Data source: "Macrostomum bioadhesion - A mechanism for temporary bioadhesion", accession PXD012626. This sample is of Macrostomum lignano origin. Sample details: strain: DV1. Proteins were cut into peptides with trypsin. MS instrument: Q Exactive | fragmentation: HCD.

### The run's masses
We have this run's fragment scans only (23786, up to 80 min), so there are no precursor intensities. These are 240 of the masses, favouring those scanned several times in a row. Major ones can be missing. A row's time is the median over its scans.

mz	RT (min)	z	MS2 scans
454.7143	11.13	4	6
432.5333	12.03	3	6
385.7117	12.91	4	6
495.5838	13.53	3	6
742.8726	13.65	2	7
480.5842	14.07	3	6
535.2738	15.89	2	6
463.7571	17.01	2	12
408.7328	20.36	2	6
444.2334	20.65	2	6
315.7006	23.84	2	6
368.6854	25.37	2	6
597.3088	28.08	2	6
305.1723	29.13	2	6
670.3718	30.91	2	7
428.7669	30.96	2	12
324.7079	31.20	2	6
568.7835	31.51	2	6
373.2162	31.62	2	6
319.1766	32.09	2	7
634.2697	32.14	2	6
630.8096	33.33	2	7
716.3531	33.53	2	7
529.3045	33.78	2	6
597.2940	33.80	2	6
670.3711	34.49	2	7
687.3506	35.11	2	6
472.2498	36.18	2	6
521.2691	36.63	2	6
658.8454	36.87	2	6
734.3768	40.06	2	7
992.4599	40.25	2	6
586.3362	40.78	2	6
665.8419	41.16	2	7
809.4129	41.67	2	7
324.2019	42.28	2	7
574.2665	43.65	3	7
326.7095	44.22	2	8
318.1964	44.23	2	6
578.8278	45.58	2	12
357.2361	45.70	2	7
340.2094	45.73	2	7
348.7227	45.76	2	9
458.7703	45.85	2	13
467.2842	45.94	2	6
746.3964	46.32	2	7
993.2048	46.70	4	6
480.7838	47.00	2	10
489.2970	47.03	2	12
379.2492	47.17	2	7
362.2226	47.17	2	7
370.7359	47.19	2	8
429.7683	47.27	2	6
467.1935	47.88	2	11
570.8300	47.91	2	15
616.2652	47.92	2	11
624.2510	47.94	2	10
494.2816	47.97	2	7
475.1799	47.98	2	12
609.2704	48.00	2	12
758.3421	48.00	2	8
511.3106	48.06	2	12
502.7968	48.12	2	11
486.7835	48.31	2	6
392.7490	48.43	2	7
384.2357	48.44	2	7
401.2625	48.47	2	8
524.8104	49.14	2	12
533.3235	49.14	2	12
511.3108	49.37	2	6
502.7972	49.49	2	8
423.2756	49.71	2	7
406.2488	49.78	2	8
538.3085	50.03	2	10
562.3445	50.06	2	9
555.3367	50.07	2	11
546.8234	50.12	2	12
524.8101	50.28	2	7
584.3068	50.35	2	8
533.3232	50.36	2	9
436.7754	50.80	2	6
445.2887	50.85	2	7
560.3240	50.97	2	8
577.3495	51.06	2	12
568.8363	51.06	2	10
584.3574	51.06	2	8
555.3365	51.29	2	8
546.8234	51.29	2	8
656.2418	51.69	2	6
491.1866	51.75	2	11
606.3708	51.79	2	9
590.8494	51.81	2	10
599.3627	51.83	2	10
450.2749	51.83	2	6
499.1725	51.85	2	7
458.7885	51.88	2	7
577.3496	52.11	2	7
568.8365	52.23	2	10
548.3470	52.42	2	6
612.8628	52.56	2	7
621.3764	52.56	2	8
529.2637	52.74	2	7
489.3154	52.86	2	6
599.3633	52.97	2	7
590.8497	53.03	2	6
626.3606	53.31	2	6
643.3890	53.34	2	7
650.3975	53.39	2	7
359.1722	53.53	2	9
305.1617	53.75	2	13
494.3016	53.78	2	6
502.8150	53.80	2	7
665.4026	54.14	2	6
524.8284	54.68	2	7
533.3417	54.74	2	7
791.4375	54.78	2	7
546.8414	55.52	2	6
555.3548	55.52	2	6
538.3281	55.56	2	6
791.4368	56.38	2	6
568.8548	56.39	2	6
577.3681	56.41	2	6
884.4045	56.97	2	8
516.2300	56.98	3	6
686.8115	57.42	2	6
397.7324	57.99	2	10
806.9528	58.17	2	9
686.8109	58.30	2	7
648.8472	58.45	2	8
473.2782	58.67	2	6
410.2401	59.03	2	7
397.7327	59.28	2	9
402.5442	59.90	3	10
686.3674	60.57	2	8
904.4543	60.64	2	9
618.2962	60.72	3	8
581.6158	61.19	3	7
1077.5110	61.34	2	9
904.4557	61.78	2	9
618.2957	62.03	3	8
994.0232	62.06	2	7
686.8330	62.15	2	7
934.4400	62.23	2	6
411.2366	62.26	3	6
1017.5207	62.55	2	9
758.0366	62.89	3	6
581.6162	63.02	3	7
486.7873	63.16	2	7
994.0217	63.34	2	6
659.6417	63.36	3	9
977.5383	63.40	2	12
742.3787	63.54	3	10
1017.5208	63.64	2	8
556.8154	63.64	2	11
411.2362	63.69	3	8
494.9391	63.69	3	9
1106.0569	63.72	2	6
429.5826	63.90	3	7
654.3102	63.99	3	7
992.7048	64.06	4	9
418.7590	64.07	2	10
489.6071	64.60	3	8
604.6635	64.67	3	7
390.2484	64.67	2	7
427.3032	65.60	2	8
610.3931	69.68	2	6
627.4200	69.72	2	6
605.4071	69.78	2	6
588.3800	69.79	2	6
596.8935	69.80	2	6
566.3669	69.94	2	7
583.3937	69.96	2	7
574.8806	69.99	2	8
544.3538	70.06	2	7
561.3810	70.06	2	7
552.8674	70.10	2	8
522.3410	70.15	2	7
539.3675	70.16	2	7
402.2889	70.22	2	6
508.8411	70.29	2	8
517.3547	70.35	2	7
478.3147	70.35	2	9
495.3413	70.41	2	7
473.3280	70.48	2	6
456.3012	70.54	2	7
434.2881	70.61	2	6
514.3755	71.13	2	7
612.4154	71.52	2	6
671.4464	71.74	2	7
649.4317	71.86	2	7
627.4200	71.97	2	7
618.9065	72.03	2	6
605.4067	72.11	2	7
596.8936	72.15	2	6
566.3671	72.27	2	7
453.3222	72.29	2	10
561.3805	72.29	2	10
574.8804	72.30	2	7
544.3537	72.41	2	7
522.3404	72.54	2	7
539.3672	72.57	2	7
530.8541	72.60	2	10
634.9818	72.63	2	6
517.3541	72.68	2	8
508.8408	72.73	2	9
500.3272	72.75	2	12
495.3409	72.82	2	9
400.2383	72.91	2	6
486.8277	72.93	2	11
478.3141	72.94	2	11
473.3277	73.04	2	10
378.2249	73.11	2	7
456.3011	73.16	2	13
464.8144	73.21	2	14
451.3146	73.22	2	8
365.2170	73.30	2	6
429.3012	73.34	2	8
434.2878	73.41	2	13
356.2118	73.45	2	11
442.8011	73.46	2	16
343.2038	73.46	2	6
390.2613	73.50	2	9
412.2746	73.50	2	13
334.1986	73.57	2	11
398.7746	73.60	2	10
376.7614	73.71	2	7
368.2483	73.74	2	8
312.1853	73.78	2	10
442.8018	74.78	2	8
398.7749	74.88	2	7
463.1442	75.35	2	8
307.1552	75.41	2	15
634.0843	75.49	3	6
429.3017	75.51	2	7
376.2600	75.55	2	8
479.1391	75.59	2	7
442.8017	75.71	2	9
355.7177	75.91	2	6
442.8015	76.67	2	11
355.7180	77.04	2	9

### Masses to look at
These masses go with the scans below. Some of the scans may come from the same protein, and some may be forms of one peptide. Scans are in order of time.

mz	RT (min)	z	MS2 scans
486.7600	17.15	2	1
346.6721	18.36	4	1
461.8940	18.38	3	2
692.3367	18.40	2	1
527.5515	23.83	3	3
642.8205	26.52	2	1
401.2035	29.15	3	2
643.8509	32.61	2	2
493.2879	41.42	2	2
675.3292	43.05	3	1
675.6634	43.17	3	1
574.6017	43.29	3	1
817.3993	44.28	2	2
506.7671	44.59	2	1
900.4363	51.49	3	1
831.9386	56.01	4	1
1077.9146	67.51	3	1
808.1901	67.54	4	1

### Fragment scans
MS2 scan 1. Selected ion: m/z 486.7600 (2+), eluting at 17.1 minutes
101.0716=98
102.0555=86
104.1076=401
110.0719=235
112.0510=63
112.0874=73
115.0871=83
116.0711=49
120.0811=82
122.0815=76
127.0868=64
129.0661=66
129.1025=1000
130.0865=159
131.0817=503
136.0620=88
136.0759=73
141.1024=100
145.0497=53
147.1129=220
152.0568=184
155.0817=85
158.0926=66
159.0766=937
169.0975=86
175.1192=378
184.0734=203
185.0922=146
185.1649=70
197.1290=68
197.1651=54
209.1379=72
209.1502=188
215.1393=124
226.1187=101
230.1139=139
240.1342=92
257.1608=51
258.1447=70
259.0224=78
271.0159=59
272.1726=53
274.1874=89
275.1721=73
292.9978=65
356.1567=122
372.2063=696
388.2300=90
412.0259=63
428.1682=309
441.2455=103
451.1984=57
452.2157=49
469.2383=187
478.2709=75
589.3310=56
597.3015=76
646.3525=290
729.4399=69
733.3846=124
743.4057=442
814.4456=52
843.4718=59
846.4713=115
Peak assignments: [(101.0716, "immonium Q"), (129.1025, "y(1)-H2O+"), (130.0865, "y(1)-NH3+"), (131.0817, "a(2)+"), (147.1129, "y(1)+"), (159.0766, "b(2)+"), (226.1187, "int. APG"), (230.1139, "b(3)+"), (240.1342, "int. AAP"), (257.1608, "y(2)-H2O+"), (258.1447, "y(2)-NH3+"), (275.1721, "y(2)+"), (356.1567, "int. PGSN"), (372.2063, "y(7)++"), (469.2383, "int. PGSNI"), (589.3310, "y(5)+"), (597.3015, "int. PGSNIQ"), (646.3525, "y(6)+"), (743.4057, "y(7)+"), (814.4456, "y(8)+")]
Proposed peptide: SAAPGSNIQK
Estimated probability: 99%
Protein: DUF2040 domain-containing protein (A0A1I8HPP6)

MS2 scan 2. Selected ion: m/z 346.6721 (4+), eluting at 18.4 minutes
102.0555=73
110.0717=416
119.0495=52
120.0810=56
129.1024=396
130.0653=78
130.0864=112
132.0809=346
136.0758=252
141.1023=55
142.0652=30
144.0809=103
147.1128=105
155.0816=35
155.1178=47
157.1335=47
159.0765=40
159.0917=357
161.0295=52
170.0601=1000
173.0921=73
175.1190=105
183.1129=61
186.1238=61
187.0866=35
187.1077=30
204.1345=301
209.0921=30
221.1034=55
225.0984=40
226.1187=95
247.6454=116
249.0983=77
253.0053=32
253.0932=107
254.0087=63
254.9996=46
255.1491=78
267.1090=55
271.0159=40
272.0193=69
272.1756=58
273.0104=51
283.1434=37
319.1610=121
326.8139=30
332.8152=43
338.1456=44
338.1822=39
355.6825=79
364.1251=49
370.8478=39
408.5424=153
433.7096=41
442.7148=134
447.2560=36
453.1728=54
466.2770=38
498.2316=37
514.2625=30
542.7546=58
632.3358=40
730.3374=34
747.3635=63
Peak assignments: [(102.0555, "immonium E"), (110.0717, "immonium H"), (129.1024, "y(1)-H2O+"), (130.0864, "y(1)-NH3+"), (147.1128, "y(1)+"), (159.0917, "immonium W"), (186.1238, "y(2)-H2O+"), (187.1077, "y(2)-NH3+"), (204.1345, "y(2)+"), (272.1756, "a(2)+"), (319.1610, "y(3)+"), (338.1456, "int. AEH"), (433.7096, "y(8)-H2O++"), (442.7148, "y(8)++"), (447.2560, "y(4)+"), (453.1728, "int. AEHD"), (498.2316, "y(9)-H2O++"), (542.7546, "y(10)++"), (632.3358, "y(6)+"), (730.3374, "y(7)-NH3+"), (747.3635, "y(7)+")]
Proposed peptide: WIAEHDANKDGK
Estimated probability: 99%
Protein: Calmodulin (A0A1I8J5Z2)

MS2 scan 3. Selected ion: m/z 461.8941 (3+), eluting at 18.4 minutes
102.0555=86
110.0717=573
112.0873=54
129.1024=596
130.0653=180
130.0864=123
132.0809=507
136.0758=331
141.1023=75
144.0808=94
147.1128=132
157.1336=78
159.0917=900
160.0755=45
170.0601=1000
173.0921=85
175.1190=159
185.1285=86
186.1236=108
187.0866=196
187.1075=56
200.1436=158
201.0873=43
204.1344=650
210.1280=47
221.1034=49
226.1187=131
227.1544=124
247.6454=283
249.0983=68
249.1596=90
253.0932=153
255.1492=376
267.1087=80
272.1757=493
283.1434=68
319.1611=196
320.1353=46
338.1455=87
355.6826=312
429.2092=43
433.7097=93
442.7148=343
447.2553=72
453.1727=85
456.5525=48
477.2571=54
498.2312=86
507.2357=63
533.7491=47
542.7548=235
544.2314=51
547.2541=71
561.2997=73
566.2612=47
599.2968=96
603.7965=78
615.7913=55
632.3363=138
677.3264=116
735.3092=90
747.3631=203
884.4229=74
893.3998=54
Same neutral mass as scan 2, at another charge and at about the same time. The peaks in common include that scan's y(1)+, y(2)+, y(3)+, y(4)+, y(6)+, y(7)+, y(8)++ and y(10)++.
Peak assignments: [(102.0555, "immonium E"), (110.0717, "immonium H"), (129.1024, "y(1)-H2O+"), (130.0864, "y(1)-NH3+"), (147.1128, "y(1)+"), (157.1336, "int. IA-CO"), (159.0917, "immonium W"), (173.0921, "int. AE-CO"), (185.1285, "int. IA"), (186.1236, "y(2)-H2O+"), (187.1075, "y(2)-NH3+"), (201.0873, "int. AE"), (204.1344, "y(2)+"), (249.0983, "int. EH-H2O"), (253.0932, "int. HD"), (267.1087, "int. EH"), (272.1757, "a(2)+"), (319.1611, "y(3)+"), (320.1353, "int. AEH-H2O"), (338.1455, "int. AEH"), (429.2092, "int. DANK"), (433.7097, "y(8)-H2O++"), (442.7148, "y(8)++"), (447.2553, "y(4)+"), (453.1727, "int. AEHD"), (498.2312, "y(9)-H2O++"), (507.2357, "y(9)++"), (533.7491, "y(10)-H2O++"), (542.7548, "y(10)++"), (561.2997, "y(5)+"), (599.2968, "y(11)++"), (632.3363, "y(6)+"), (747.3631, "y(7)+"), (884.4229, "y(8)+")]
Proposed peptide: WIAEHDANKDGK
Estimated probability: 99%
Protein: Calmodulin (A0A1I8J5Z2)

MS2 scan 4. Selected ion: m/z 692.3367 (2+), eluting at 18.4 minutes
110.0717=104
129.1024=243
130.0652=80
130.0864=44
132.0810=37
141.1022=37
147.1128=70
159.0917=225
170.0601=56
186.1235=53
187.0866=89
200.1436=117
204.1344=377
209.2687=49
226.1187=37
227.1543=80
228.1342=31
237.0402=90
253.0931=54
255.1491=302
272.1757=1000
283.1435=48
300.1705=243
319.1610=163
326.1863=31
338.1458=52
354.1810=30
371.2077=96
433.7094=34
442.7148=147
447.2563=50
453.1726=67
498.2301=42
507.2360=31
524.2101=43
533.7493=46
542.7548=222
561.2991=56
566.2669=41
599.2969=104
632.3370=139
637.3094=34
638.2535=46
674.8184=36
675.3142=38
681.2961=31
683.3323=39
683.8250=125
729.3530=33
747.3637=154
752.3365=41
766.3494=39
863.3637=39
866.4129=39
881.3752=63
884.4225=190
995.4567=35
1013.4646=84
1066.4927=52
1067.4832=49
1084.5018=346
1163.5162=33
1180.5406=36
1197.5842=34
Same neutral mass as scan 2, in a different charge state and at about the same time. The peaks in common include that scan's y(1)+, y(2)+, y(3)+, y(4)+, y(6)+, y(7)+, y(8)++ and y(10)++.
Peak assignments: [(110.0717, "immonium H"), (129.1024, "y(1)-H2O+"), (130.0864, "y(1)-NH3+"), (147.1128, "y(1)+"), (159.0917, "immonium W"), (186.1235, "y(2)-H2O+"), (204.1344, "y(2)+"), (253.0931, "int. HD"), (272.1757, "a(2)+"), (300.1705, "b(2)+"), (319.1610, "y(3)+"), (338.1458, "int. AEH"), (371.2077, "b(3)+"), (433.7094, "y(8)-H2O++"), (442.7148, "y(8)++"), (447.2563, "y(4)+"), (453.1726, "int. AEHD"), (498.2301, "y(9)-H2O++"), (507.2360, "y(9)++"), (533.7493, "y(10)-H2O++"), (542.7548, "y(10)++"), (561.2991, "y(5)+"), (599.2969, "y(11)++"), (632.3370, "y(6)+"), (637.3094, "b(5)+"), (683.3323, "prec-H2O++"), (683.8250, "prec-NH3++"), (729.3530, "y(7)-H2O+"), (747.3637, "y(7)+"), (752.3365, "b(6)+"), (866.4129, "y(8)-H2O+"), (884.4225, "y(8)+"), (995.4567, "y(9)-H2O+"), (1013.4646, "y(9)+"), (1066.4927, "y(10)-H2O+"), (1067.4832, "y(10)-NH3+"), (1084.5018, "y(10)+"), (1163.5162, "b(10)-NH3+"), (1180.5406, "b(10)+"), (1197.5842, "y(11)+")]
Proposed peptide: WIAEHDANKDGK
Estimated probability: 99%
Protein: Calmodulin (A0A1I8J5Z2)

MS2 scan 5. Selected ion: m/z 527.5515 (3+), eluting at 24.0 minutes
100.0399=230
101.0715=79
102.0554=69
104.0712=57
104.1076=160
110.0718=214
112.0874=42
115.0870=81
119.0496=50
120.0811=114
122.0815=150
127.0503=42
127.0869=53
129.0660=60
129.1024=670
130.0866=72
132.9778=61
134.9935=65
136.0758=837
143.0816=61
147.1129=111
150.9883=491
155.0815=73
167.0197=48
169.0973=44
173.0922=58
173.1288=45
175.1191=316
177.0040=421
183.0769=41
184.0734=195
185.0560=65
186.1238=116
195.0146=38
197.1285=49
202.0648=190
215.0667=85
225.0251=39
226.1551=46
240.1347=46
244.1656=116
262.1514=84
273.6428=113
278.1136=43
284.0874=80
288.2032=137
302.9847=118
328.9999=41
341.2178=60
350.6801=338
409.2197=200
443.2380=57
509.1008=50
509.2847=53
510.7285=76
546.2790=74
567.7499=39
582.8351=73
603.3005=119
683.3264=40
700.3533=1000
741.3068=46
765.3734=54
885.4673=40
Peak assignments: no ion series assigned
Proposed peptide: unidentified

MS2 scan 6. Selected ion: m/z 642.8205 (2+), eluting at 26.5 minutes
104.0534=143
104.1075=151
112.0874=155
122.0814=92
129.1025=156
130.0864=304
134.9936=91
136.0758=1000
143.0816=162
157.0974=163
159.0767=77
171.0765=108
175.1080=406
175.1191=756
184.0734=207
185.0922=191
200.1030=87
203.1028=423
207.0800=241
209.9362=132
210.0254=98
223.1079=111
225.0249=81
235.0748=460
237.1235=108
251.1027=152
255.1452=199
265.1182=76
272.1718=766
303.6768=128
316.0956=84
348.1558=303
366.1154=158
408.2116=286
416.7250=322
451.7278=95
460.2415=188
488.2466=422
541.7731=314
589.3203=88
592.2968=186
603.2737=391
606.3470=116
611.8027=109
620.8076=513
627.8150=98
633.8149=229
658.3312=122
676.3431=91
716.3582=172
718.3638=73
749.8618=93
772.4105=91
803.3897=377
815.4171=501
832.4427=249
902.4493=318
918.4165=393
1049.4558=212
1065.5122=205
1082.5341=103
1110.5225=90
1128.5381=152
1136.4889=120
Peak assignments: [(112.0874, "immonium R-NH3"), (136.0758, "immonium Y"), (175.1080, "a(2)+"), (175.1191, "y(1)+"), (185.0922, "b(2)-H2O+"), (203.1028, "b(2)+"), (223.1079, "int. YS-CO"), (237.1235, "int. TY-CO"), (251.1027, "int. YS"), (265.1182, "int. TY"), (348.1558, "b(3)-H2O+"), (408.2116, "y(6)-NH3++"), (416.7250, "y(6)++"), (451.7278, "y(7)-NH3++"), (460.2415, "y(7)++"), (541.7731, "y(8)++"), (589.3203, "y(4)-NH3+"), (592.2968, "y(9)++"), (606.3470, "y(4)+"), (633.8149, "prec-H2O++"), (658.3312, "int. PEQFR"), (718.3638, "y(5)-NH3+"), (815.4171, "y(6)-NH3+"), (832.4427, "y(6)+"), (902.4493, "y(7)-NH3+"), (1065.5122, "y(8)-NH3+"), (1082.5341, "y(8)+"), (1110.5225, "b(9)+")]
Proposed peptide: TTYSPEQFRR
Estimated probability: 95%
Protein: Calmodulin (A0A1I8J5Z2)
Apparently also in the isolation window: M[+15.9949]SMDSIDSEPR (2+), giving b(2)+ 235.0748, y(2)+ 272.1718, b(3)+ 366.1154, y(4)+ 488.2466, y(5)+ 603.2737, y(6)+ 716.3582, y(7)+ 803.3897, y(8)+ 918.4165, y(9)+ 1049.4558, y(10)+ 1136.4889

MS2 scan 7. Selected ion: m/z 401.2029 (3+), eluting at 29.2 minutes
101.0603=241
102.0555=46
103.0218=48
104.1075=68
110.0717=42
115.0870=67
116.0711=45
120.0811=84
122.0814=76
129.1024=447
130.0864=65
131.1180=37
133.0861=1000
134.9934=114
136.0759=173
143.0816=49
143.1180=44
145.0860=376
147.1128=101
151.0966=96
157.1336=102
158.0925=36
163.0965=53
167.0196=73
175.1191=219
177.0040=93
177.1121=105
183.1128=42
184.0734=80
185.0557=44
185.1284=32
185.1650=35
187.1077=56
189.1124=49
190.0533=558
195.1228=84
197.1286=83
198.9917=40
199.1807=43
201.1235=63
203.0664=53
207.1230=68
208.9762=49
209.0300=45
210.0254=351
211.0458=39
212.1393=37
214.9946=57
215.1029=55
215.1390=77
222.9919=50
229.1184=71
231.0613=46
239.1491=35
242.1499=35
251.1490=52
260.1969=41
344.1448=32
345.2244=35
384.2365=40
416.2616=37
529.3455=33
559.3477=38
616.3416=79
Peak assignments: no ion series assigned
Proposed peptide: not identified

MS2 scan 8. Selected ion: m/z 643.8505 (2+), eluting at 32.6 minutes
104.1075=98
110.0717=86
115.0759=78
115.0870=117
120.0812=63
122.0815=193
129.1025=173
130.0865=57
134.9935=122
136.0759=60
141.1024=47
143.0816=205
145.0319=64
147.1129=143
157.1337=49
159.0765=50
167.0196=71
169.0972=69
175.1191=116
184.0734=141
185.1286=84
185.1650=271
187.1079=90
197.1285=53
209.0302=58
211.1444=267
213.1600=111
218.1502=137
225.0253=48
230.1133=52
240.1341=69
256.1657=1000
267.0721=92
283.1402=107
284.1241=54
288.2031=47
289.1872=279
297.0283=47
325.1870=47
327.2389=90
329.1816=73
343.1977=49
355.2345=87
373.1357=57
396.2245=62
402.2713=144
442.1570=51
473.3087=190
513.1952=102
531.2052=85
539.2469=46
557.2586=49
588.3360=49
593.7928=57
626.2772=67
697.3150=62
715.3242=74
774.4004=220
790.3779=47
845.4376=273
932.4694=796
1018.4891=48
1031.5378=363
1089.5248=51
Peak assignments: [(115.0870, "a(2)+"), (129.1025, "y(1)-H2O+"), (130.0865, "y(1)-NH3+"), (143.0816, "b(2)+"), (147.1129, "y(1)+"), (157.1337, "int. AI-CO"), (159.0765, "int. SA"), (169.0972, "int. VS-H2O"), (185.1286, "int. AI"), (185.1650, "int. IV-CO"), (187.1079, "int. VS"), (213.1600, "int. IV"), (218.1502, "y(2)+"), (256.1657, "b(3)+"), (289.1872, "y(3)+"), (327.2389, "a(4)+"), (355.2345, "b(4)+"), (373.1357, "int. AEGD"), (402.2713, "y(4)+"), (473.3087, "y(5)+"), (588.3360, "y(6)+"), (774.4004, "y(8)+"), (845.4376, "y(9)+"), (932.4694, "y(10)+"), (1031.5378, "y(11)+")]
Proposed peptide: AAIVSAEGDALAAK
Estimated probability: 99%
Protein: Prohibitin (BOX15_Mlig007060g1, A0A267DEF5)

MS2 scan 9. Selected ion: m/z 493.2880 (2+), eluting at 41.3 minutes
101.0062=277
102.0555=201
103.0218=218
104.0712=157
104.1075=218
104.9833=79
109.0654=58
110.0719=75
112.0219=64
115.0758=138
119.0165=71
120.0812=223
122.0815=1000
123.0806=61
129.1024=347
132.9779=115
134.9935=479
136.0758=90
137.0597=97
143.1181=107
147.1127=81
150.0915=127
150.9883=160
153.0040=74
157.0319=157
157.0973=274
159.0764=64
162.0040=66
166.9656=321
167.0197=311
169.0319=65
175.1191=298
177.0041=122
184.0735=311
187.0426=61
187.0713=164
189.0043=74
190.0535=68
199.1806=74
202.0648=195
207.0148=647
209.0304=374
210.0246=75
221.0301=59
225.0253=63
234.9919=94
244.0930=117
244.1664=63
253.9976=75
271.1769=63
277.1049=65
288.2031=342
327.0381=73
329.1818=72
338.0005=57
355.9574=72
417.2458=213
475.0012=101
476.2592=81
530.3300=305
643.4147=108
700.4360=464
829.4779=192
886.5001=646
Peak assignments: [(102.0555, "immonium E"), (129.1024, "a(2)+"), (157.0973, "b(2)+"), (175.1191, "y(1)+"), (244.0930, "int. GEG"), (271.1769, "y(2)-NH3+"), (288.2031, "y(2)+"), (417.2458, "y(3)+"), (530.3300, "y(4)+"), (643.4147, "y(5)+"), (700.4360, "y(6)+"), (829.4779, "y(7)+"), (886.5001, "y(8)+")]
Proposed peptide: VGEGLIELR
Estimated probability: 99%
Protein: Prohibitin (BOX15_Mlig007060g1, A0A267DEF5)

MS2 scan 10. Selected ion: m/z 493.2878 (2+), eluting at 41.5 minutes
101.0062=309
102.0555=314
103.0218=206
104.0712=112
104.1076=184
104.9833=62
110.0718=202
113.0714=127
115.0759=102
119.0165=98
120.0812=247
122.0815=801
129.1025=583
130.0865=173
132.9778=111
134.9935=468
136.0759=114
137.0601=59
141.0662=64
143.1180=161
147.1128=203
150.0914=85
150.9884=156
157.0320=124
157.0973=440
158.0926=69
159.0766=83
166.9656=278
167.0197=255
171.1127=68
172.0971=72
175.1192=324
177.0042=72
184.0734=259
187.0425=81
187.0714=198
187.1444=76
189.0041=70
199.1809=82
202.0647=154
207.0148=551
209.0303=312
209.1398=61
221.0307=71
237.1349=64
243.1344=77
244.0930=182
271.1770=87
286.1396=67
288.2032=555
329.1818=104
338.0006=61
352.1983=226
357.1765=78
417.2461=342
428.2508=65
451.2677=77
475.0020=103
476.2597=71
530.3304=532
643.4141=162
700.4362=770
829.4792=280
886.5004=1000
Same precursor as scan 9 and at about the same time. Shared peaks include that scan's y(1)+, y(2)+, y(3)+, y(4)+, y(5)+, y(6)+, y(7)+ and y(8)+.
Peak assignments: [(102.0555, "immonium E"), (129.1025, "a(2)+"), (157.0973, "b(2)+"), (158.0926, "y(1)-NH3+"), (175.1192, "y(1)+"), (244.0930, "int. GEG"), (271.1770, "y(2)-NH3+"), (286.1396, "b(3)+"), (288.2032, "y(2)+"), (357.1765, "int. GEGL"), (417.2461, "y(3)+"), (530.3304, "y(4)+"), (643.4141, "y(5)+"), (700.4362, "y(6)+"), (829.4792, "y(7)+"), (886.5004, "y(8)+")]
Proposed peptide: VGEGLIELR
Estimated probability: 99%
Protein: Prohibitin (BOX15_Mlig007060g1, A0A267DEF5)

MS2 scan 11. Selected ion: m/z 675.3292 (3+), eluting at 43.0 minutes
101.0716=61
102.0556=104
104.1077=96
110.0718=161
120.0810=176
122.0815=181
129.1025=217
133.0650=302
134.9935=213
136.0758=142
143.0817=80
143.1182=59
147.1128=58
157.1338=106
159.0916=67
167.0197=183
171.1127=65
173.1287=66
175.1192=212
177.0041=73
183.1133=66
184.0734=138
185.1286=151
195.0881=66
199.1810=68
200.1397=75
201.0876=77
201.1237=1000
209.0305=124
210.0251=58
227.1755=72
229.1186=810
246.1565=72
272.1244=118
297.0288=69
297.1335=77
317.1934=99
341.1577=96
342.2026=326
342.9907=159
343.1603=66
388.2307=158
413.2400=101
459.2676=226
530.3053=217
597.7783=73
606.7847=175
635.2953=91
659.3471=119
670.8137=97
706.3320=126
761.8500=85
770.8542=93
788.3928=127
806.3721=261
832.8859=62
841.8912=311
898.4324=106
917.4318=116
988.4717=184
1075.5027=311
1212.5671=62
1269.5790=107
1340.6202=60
Peak assignments: [(102.0556, "immonium E"), (110.0718, "immonium H"), (143.0817, "int. AA"), (157.1338, "int. LA-CO"), (175.1192, "y(1)+"), (185.1286, "int. LA"), (195.0881, "int. GH"), (199.1810, "int. LL-CO"), (201.0876, "int. AE"), (201.1237, "a(2)+"), (227.1755, "int. LL"), (229.1186, "b(2)+"), (246.1565, "y(2)+"), (272.1244, "int. AAE"), (317.1934, "y(3)+"), (342.2026, "b(3)+"), (343.1603, "int. AAEA"), (388.2307, "y(4)+"), (413.2400, "b(4)+"), (459.2676, "y(5)+"), (530.3053, "y(6)+"), (597.7783, "y(12)-H2O++"), (606.7847, "y(12)++"), (635.2953, "y(13)++"), (659.3471, "y(7)+"), (670.8137, "y(14)++"), (706.3320, "y(15)++"), (761.8500, "y(16)-H2O++"), (770.8542, "y(16)++"), (788.3928, "y(8)+"), (806.3721, "y(17)++"), (832.8859, "y(18)-H2O++"), (841.8912, "y(18)++"), (898.4324, "y(19)++"), (917.4318, "y(9)+"), (988.4717, "y(10)+"), (1075.5027, "y(11)+"), (1212.5671, "y(12)+"), (1269.5790, "y(13)+"), (1340.6202, "y(14)+")]
Proposed peptide: DLLAAEAAGHSAEEEAAAAAR
Estimated probability: 99%
Protein: DUF2040 domain-containing protein (A0A1I8HPP6)

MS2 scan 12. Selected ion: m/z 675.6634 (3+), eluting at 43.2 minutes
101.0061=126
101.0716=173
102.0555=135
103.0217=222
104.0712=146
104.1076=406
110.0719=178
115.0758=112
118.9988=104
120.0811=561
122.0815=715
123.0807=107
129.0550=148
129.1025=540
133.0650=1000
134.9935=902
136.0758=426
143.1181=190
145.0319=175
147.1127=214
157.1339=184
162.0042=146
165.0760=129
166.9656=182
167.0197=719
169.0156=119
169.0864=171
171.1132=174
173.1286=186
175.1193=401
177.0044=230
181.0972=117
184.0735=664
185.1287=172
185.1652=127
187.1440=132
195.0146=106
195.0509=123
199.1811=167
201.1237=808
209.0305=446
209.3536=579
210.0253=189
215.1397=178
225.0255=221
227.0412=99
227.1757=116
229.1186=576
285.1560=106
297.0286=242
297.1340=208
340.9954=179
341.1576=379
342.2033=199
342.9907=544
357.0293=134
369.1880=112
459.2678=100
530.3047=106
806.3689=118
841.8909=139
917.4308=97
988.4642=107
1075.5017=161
Peak assignments: [(102.0555, "immonium E"), (110.0719, "immonium H"), (175.1193, "y(1)+"), (201.1237, "a(2)+"), (229.1186, "b(2)+"), (342.2033, "b(3)+"), (459.2678, "y(5)+"), (530.3047, "y(6)+"), (806.3689, "y(17)++"), (841.8909, "y(18)++"), (917.4308, "y(9)+"), (988.4642, "y(10)+"), (1075.5017, "y(11)+")]
Proposed peptide: DLLAAEAAGHSAEEEAAAAAR selected as M+1
Estimated probability: 90%
Protein: DUF2040 domain-containing protein (A0A1I8HPP6)

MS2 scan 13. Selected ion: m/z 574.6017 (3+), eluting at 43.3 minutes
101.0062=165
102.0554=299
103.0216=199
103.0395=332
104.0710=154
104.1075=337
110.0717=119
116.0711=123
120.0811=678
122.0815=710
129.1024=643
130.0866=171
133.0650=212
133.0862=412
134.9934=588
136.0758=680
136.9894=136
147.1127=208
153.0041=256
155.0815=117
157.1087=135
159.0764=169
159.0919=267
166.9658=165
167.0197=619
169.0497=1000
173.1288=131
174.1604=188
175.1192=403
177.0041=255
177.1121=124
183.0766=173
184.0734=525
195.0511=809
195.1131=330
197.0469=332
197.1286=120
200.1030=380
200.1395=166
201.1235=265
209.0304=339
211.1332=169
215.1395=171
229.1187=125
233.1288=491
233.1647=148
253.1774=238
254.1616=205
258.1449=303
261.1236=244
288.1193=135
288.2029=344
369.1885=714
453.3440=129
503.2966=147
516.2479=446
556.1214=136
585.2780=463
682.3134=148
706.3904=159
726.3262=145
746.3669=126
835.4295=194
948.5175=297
Peak assignments: no ion series assigned
Proposed peptide: no confident match

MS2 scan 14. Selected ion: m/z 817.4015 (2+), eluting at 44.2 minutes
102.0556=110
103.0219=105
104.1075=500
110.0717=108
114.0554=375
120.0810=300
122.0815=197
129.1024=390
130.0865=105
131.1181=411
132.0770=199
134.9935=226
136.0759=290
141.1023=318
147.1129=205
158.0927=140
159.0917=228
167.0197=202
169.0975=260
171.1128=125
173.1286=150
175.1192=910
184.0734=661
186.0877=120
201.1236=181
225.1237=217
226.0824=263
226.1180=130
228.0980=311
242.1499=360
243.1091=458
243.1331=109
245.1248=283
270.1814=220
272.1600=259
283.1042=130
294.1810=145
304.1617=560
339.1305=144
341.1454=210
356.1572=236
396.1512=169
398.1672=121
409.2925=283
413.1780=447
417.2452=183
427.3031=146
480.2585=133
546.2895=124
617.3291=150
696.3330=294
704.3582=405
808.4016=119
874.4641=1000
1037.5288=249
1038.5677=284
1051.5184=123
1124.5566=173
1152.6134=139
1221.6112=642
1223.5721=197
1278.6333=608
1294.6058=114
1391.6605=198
Peak assignments: [(102.0556, "immonium E"), (114.0554, "b(1)+"), (136.0759, "immonium Y"), (158.0927, "y(1)-NH3+"), (171.1128, "int. GL"), (173.1286, "int. LS-CO"), (175.1192, "y(1)+"), (186.0877, "int. QG"), (201.1236, "int. LS"), (225.1237, "int. EL-H2O"), (228.0980, "b(2)+"), (243.1091, "int. NQ"), (243.1331, "int. EL"), (272.1600, "int. LSA"), (304.1617, "y(2)+"), (339.1305, "b(3)-NH3+"), (356.1572, "b(3)+"), (396.1512, "b(4)-NH3+"), (413.1780, "b(4)+"), (417.2452, "y(3)+"), (546.2895, "y(4)+"), (617.3291, "y(5)+"), (704.3582, "y(6)+"), (874.4641, "y(8)+"), (1037.5288, "y(9)+"), (1124.5566, "y(10)+"), (1221.6112, "y(11)+"), (1278.6333, "y(12)+")]
Proposed peptide: [+42.0106]-ANQGPSYGLSAELER
Estimated probability: 90%
Protein: Uncharacterized protein (BOX15_Mlig015977g1, A0A267DB25)

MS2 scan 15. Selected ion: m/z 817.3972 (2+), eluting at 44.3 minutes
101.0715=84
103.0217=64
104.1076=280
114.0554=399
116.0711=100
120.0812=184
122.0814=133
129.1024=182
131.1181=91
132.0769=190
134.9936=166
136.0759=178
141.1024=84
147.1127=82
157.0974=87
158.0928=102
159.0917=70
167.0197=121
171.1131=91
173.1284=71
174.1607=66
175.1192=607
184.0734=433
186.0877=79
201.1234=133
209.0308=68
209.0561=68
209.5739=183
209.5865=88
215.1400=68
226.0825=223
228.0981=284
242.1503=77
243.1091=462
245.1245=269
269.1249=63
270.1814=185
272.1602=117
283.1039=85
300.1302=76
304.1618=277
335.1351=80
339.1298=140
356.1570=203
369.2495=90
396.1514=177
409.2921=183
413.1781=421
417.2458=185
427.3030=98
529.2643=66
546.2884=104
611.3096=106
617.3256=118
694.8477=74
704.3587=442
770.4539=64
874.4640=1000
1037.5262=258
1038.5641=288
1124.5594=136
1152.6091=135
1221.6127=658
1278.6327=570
Same precursor as scan 14 and at about the same time. The peaks in common include scan 14's y(4)+, y(5)+, y(6)+, y(8)+, y(9)+, y(10)+, y(11)+ and y(12)+.
Peak assignments: [(101.0715, "immonium Q"), (114.0554, "b(1)+"), (136.0759, "immonium Y"), (158.0928, "y(1)-NH3+"), (171.1131, "int. GL"), (173.1284, "int. LS-CO"), (175.1192, "y(1)+"), (186.0877, "int. QG"), (201.1234, "int. LS"), (228.0981, "b(2)+"), (243.1091, "int. NQ"), (272.1602, "int. LSA"), (300.1302, "int. NQG"), (304.1618, "y(2)+"), (339.1298, "b(3)-NH3+"), (356.1570, "b(3)+"), (396.1514, "b(4)-NH3+"), (413.1781, "b(4)+"), (417.2458, "y(3)+"), (529.2643, "y(4)-NH3+"), (546.2884, "y(4)+"), (611.3096, "y(11)++"), (617.3256, "y(5)+"), (694.8477, "y(13)-H2O++"), (704.3587, "y(6)+"), (874.4640, "y(8)+"), (1037.5262, "y(9)+"), (1124.5594, "y(10)+"), (1221.6127, "y(11)+"), (1278.6327, "y(12)+")]
Proposed peptide: [+42.0106]-ANQGPSYGLSAELER
Estimated probability: 99%
Protein: Uncharacterized protein (BOX15_Mlig015977g1, A0A267DB25)

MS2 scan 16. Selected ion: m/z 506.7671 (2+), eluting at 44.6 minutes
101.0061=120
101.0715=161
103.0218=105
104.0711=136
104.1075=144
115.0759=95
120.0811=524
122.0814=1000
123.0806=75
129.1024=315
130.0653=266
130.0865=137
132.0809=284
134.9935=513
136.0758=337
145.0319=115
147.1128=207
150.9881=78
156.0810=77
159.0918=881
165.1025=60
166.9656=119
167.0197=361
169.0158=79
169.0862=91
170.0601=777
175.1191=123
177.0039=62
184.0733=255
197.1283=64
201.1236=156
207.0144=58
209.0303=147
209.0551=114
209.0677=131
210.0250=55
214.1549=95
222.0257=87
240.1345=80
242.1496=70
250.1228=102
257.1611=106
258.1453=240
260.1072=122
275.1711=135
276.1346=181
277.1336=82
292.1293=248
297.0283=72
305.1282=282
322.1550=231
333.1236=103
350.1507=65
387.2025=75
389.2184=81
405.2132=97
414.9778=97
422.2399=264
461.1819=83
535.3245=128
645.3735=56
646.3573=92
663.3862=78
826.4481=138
Peak assignments: [(101.0715, "immonium Q"), (120.0811, "immonium F"), (129.1024, "y(1)-H2O+"), (130.0865, "y(1)-NH3+"), (136.0758, "immonium Y"), (147.1128, "y(1)+"), (159.0918, "immonium W"), (257.1611, "y(2)-H2O+"), (258.1453, "y(2)-NH3+"), (275.1711, "y(2)+"), (322.1550, "a(2)+"), (350.1507, "b(2)+"), (389.2184, "int. QIF"), (405.2132, "y(3)-NH3+"), (422.2399, "y(3)+"), (461.1819, "b(3)-NH3+"), (535.3245, "y(4)+"), (646.3573, "y(5)-NH3+"), (663.3862, "y(5)+"), (826.4481, "y(6)+")]
Proposed peptide: WYQIFQK
Estimated probability: 99%
Protein: Calmodulin (A0A1I8J5Z2)

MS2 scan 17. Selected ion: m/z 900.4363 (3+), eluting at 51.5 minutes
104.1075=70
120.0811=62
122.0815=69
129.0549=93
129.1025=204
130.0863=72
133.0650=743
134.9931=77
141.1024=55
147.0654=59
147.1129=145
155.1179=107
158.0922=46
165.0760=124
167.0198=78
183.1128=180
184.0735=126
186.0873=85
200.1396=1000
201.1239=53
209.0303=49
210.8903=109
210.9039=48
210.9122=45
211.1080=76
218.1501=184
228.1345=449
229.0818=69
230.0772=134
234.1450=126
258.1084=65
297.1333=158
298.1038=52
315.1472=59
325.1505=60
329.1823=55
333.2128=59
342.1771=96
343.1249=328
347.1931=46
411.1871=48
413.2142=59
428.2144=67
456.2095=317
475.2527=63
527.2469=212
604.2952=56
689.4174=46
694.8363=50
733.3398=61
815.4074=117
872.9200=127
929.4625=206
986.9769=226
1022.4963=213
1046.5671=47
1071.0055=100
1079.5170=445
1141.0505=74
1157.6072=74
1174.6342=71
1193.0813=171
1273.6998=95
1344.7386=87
Peak assignments: no ion series assigned
Proposed peptide: unknown

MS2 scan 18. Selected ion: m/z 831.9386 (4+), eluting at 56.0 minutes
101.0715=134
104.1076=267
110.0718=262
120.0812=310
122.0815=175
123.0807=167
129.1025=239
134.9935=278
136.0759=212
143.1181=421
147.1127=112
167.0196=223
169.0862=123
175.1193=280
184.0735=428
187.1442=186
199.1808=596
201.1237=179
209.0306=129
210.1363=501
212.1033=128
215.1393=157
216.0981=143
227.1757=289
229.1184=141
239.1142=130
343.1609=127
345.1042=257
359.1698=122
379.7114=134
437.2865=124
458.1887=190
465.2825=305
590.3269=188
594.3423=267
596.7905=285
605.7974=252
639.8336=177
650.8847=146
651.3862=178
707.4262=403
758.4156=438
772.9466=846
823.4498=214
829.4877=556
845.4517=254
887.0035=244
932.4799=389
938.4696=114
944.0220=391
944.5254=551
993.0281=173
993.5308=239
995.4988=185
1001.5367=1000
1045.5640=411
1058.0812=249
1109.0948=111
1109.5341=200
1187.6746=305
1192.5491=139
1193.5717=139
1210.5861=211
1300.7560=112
Peak assignments: no ion series assigned
Proposed peptide: no reliable match

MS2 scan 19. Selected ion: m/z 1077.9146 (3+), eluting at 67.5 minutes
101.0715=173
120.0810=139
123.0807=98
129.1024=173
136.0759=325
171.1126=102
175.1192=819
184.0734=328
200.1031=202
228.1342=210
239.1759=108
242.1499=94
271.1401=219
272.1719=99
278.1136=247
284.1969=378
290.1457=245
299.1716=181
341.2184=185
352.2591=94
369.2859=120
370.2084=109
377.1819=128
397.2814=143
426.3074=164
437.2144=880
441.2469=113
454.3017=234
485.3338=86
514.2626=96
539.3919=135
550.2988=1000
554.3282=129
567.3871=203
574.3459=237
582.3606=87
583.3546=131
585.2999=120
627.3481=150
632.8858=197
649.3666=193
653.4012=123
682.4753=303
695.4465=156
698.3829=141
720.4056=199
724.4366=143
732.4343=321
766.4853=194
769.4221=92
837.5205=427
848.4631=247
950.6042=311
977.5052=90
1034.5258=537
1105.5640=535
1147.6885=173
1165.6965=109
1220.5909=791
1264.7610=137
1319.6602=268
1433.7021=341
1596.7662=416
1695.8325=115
Peak assignments: [(101.0715, "immonium Q"), (120.0810, "immonium F"), (136.0759, "immonium Y"), (171.1126, "b(2)+"), (175.1192, "y(1)+"), (200.1031, "int. QA"), (228.1342, "int. VQ"), (242.1499, "int. LGA"), (271.1401, "int. QAA"), (278.1136, "int. YN"), (284.1969, "b(3)+"), (290.1457, "y(2)+"), (299.1716, "int. AVQ"), (341.2184, "int. GILG"), (369.2859, "a(4)+"), (370.2084, "int. AVQA"), (377.1819, "int. VYN"), (397.2814, "b(4)+"), (426.3074, "a(5)+"), (437.2144, "y(3)+"), (454.3017, "b(5)+"), (539.3919, "a(6)+"), (550.2988, "y(4)+"), (567.3871, "b(6)+"), (649.3666, "y(5)+"), (695.4465, "b(8)+"), (720.4056, "y(6)+"), (766.4853, "b(9)+"), (837.5205, "b(10)+"), (848.4631, "y(7)+"), (950.6042, "b(11)+"), (977.5052, "y(8)+"), (1034.5258, "y(9)+"), (1105.5640, "y(10)+"), (1147.6885, "b(14)-H2O+"), (1165.6965, "b(14)+"), (1220.5909, "y(11)+"), (1264.7610, "b(15)+"), (1319.6602, "y(12)+"), (1433.7021, "y(13)+"), (1596.7662, "y(14)+"), (1695.8325, "y(15)+")]
Proposed peptide: LGILGLGAAAIGSAVQAAVYNVDAGEQAVIFDR selected as M+2
Estimated probability: 99%
Protein: Prohibitin (BOX15_Mlig007060g1, A0A267DEF5)

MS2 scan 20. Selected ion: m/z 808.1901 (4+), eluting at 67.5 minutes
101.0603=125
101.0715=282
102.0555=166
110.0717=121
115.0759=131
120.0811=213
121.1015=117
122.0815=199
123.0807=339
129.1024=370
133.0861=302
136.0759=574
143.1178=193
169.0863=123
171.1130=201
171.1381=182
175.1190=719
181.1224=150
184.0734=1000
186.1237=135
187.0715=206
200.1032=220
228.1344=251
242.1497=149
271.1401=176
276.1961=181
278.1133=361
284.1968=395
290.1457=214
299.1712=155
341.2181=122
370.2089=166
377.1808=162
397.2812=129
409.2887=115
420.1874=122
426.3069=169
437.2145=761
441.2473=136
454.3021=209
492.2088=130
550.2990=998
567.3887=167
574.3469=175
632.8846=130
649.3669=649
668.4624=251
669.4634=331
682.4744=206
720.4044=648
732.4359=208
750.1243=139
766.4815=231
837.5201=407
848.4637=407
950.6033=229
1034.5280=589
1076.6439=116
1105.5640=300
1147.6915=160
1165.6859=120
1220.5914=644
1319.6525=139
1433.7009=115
Peak assignments: [(101.0715, "immonium Q"), (102.0555, "immonium E"), (120.0811, "immonium F"), (136.0759, "immonium Y"), (143.1178, "a(2)+"), (171.1130, "b(2)+"), (175.1190, "y(1)+"), (187.0715, "int. DA"), (200.1032, "int. QA"), (228.1344, "int. VQ"), (242.1497, "int. LGA"), (271.1401, "int. QAA"), (278.1133, "int. YN"), (284.1968, "b(3)+"), (290.1457, "y(2)+"), (299.1712, "int. AVQ"), (341.2181, "int. GILG"), (370.2089, "int. AVQA"), (377.1808, "int. VYN"), (397.2812, "b(4)+"), (420.1874, "y(3)-NH3+"), (426.3069, "a(5)+"), (437.2145, "y(3)+"), (454.3021, "b(5)+"), (492.2088, "int. YNVD"), (550.2990, "y(4)+"), (567.3887, "b(6)+"), (649.3669, "y(5)+"), (720.4044, "y(6)+"), (766.4815, "b(9)+"), (837.5201, "b(10)+"), (848.4637, "y(7)+"), (950.6033, "b(11)+"), (1034.5280, "y(9)+"), (1076.6439, "b(13)-H2O+"), (1105.5640, "y(10)+"), (1147.6915, "b(14)-H2O+"), (1165.6859, "b(14)+"), (1220.5914, "y(11)+"), (1319.6525, "y(12)+"), (1433.7009, "y(13)+")]
Proposed peptide: LGILGLGAAAIGSAVQAAVYNVDAGEQAVIFDR
Estimated probability: 99%
Protein: Prohibitin (BOX15_Mlig007060g1, A0A267DEF5)

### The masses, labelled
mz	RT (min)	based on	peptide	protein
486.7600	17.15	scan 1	SAAPGSNIQK	DUF2040 domain-containing protein (A0A1I8HPP6)
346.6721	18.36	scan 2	WIAEHDANKDGK	Calmodulin (A0A1I8J5Z2)
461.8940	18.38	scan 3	WIAEHDANKDGK	Calmodulin (A0A1I8J5Z2)
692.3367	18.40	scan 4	WIAEHDANKDGK	Calmodulin (A0A1I8J5Z2)
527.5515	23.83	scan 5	unlabelled	-
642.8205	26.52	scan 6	TTYSPEQFRR	Calmodulin (A0A1I8J5Z2)
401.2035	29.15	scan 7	unlabelled	-
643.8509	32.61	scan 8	AAIVSAEGDALAAK	Prohibitin (A0A267DEF5)
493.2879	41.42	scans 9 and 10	VGEGLIELR	Prohibitin (A0A267DEF5)
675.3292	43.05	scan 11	DLLAAEAAGHSAEEEAAAAAR	DUF2040 domain-containing protein (A0A1I8HPP6)
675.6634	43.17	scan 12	DLLAAEAAGHSAEEEAAAAAR selected as M+1	DUF2040 domain-containing protein (A0A1I8HPP6)
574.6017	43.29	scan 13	unlabelled	-
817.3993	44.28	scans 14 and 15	[+42.0106]-ANQGPSYGLSAELER	Uncharacterized protein (A0A267DB25)
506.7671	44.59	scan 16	WYQIFQK	Calmodulin (A0A1I8J5Z2)
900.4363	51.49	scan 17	unlabelled	-
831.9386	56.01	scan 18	unlabelled	-
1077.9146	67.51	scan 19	LGILGLGAAAIGSAVQAAVYNVDAGEQAVIFDR selected as M+2	Prohibitin (A0A267DEF5)
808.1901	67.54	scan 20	LGILGLGAAAIGSAVQAAVYNVDAGEQAVIFDR	Prohibitin (A0A267DEF5)

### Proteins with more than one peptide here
- Scans 1, 11 and 12: 2 peptides of DUF2040 domain-containing protein (A0A1I8HPP6). These scans cover residues 133-142 and 322-342 of its 487 residues.
- Scans 2, 3, 4, 6 and 16: 3 peptides of Calmodulin (A0A1I8J5Z2). These scans cover residues 78-84 and 109-130 of its 144 residues.
- Scans 8, 9, 10, 19 and 20: 3 peptides of Prohibitin (BOX15_Mlig007060g1, A0A267DEF5). These scans cover residues 13-45, 213-226 and 235-243 of its 276 residues.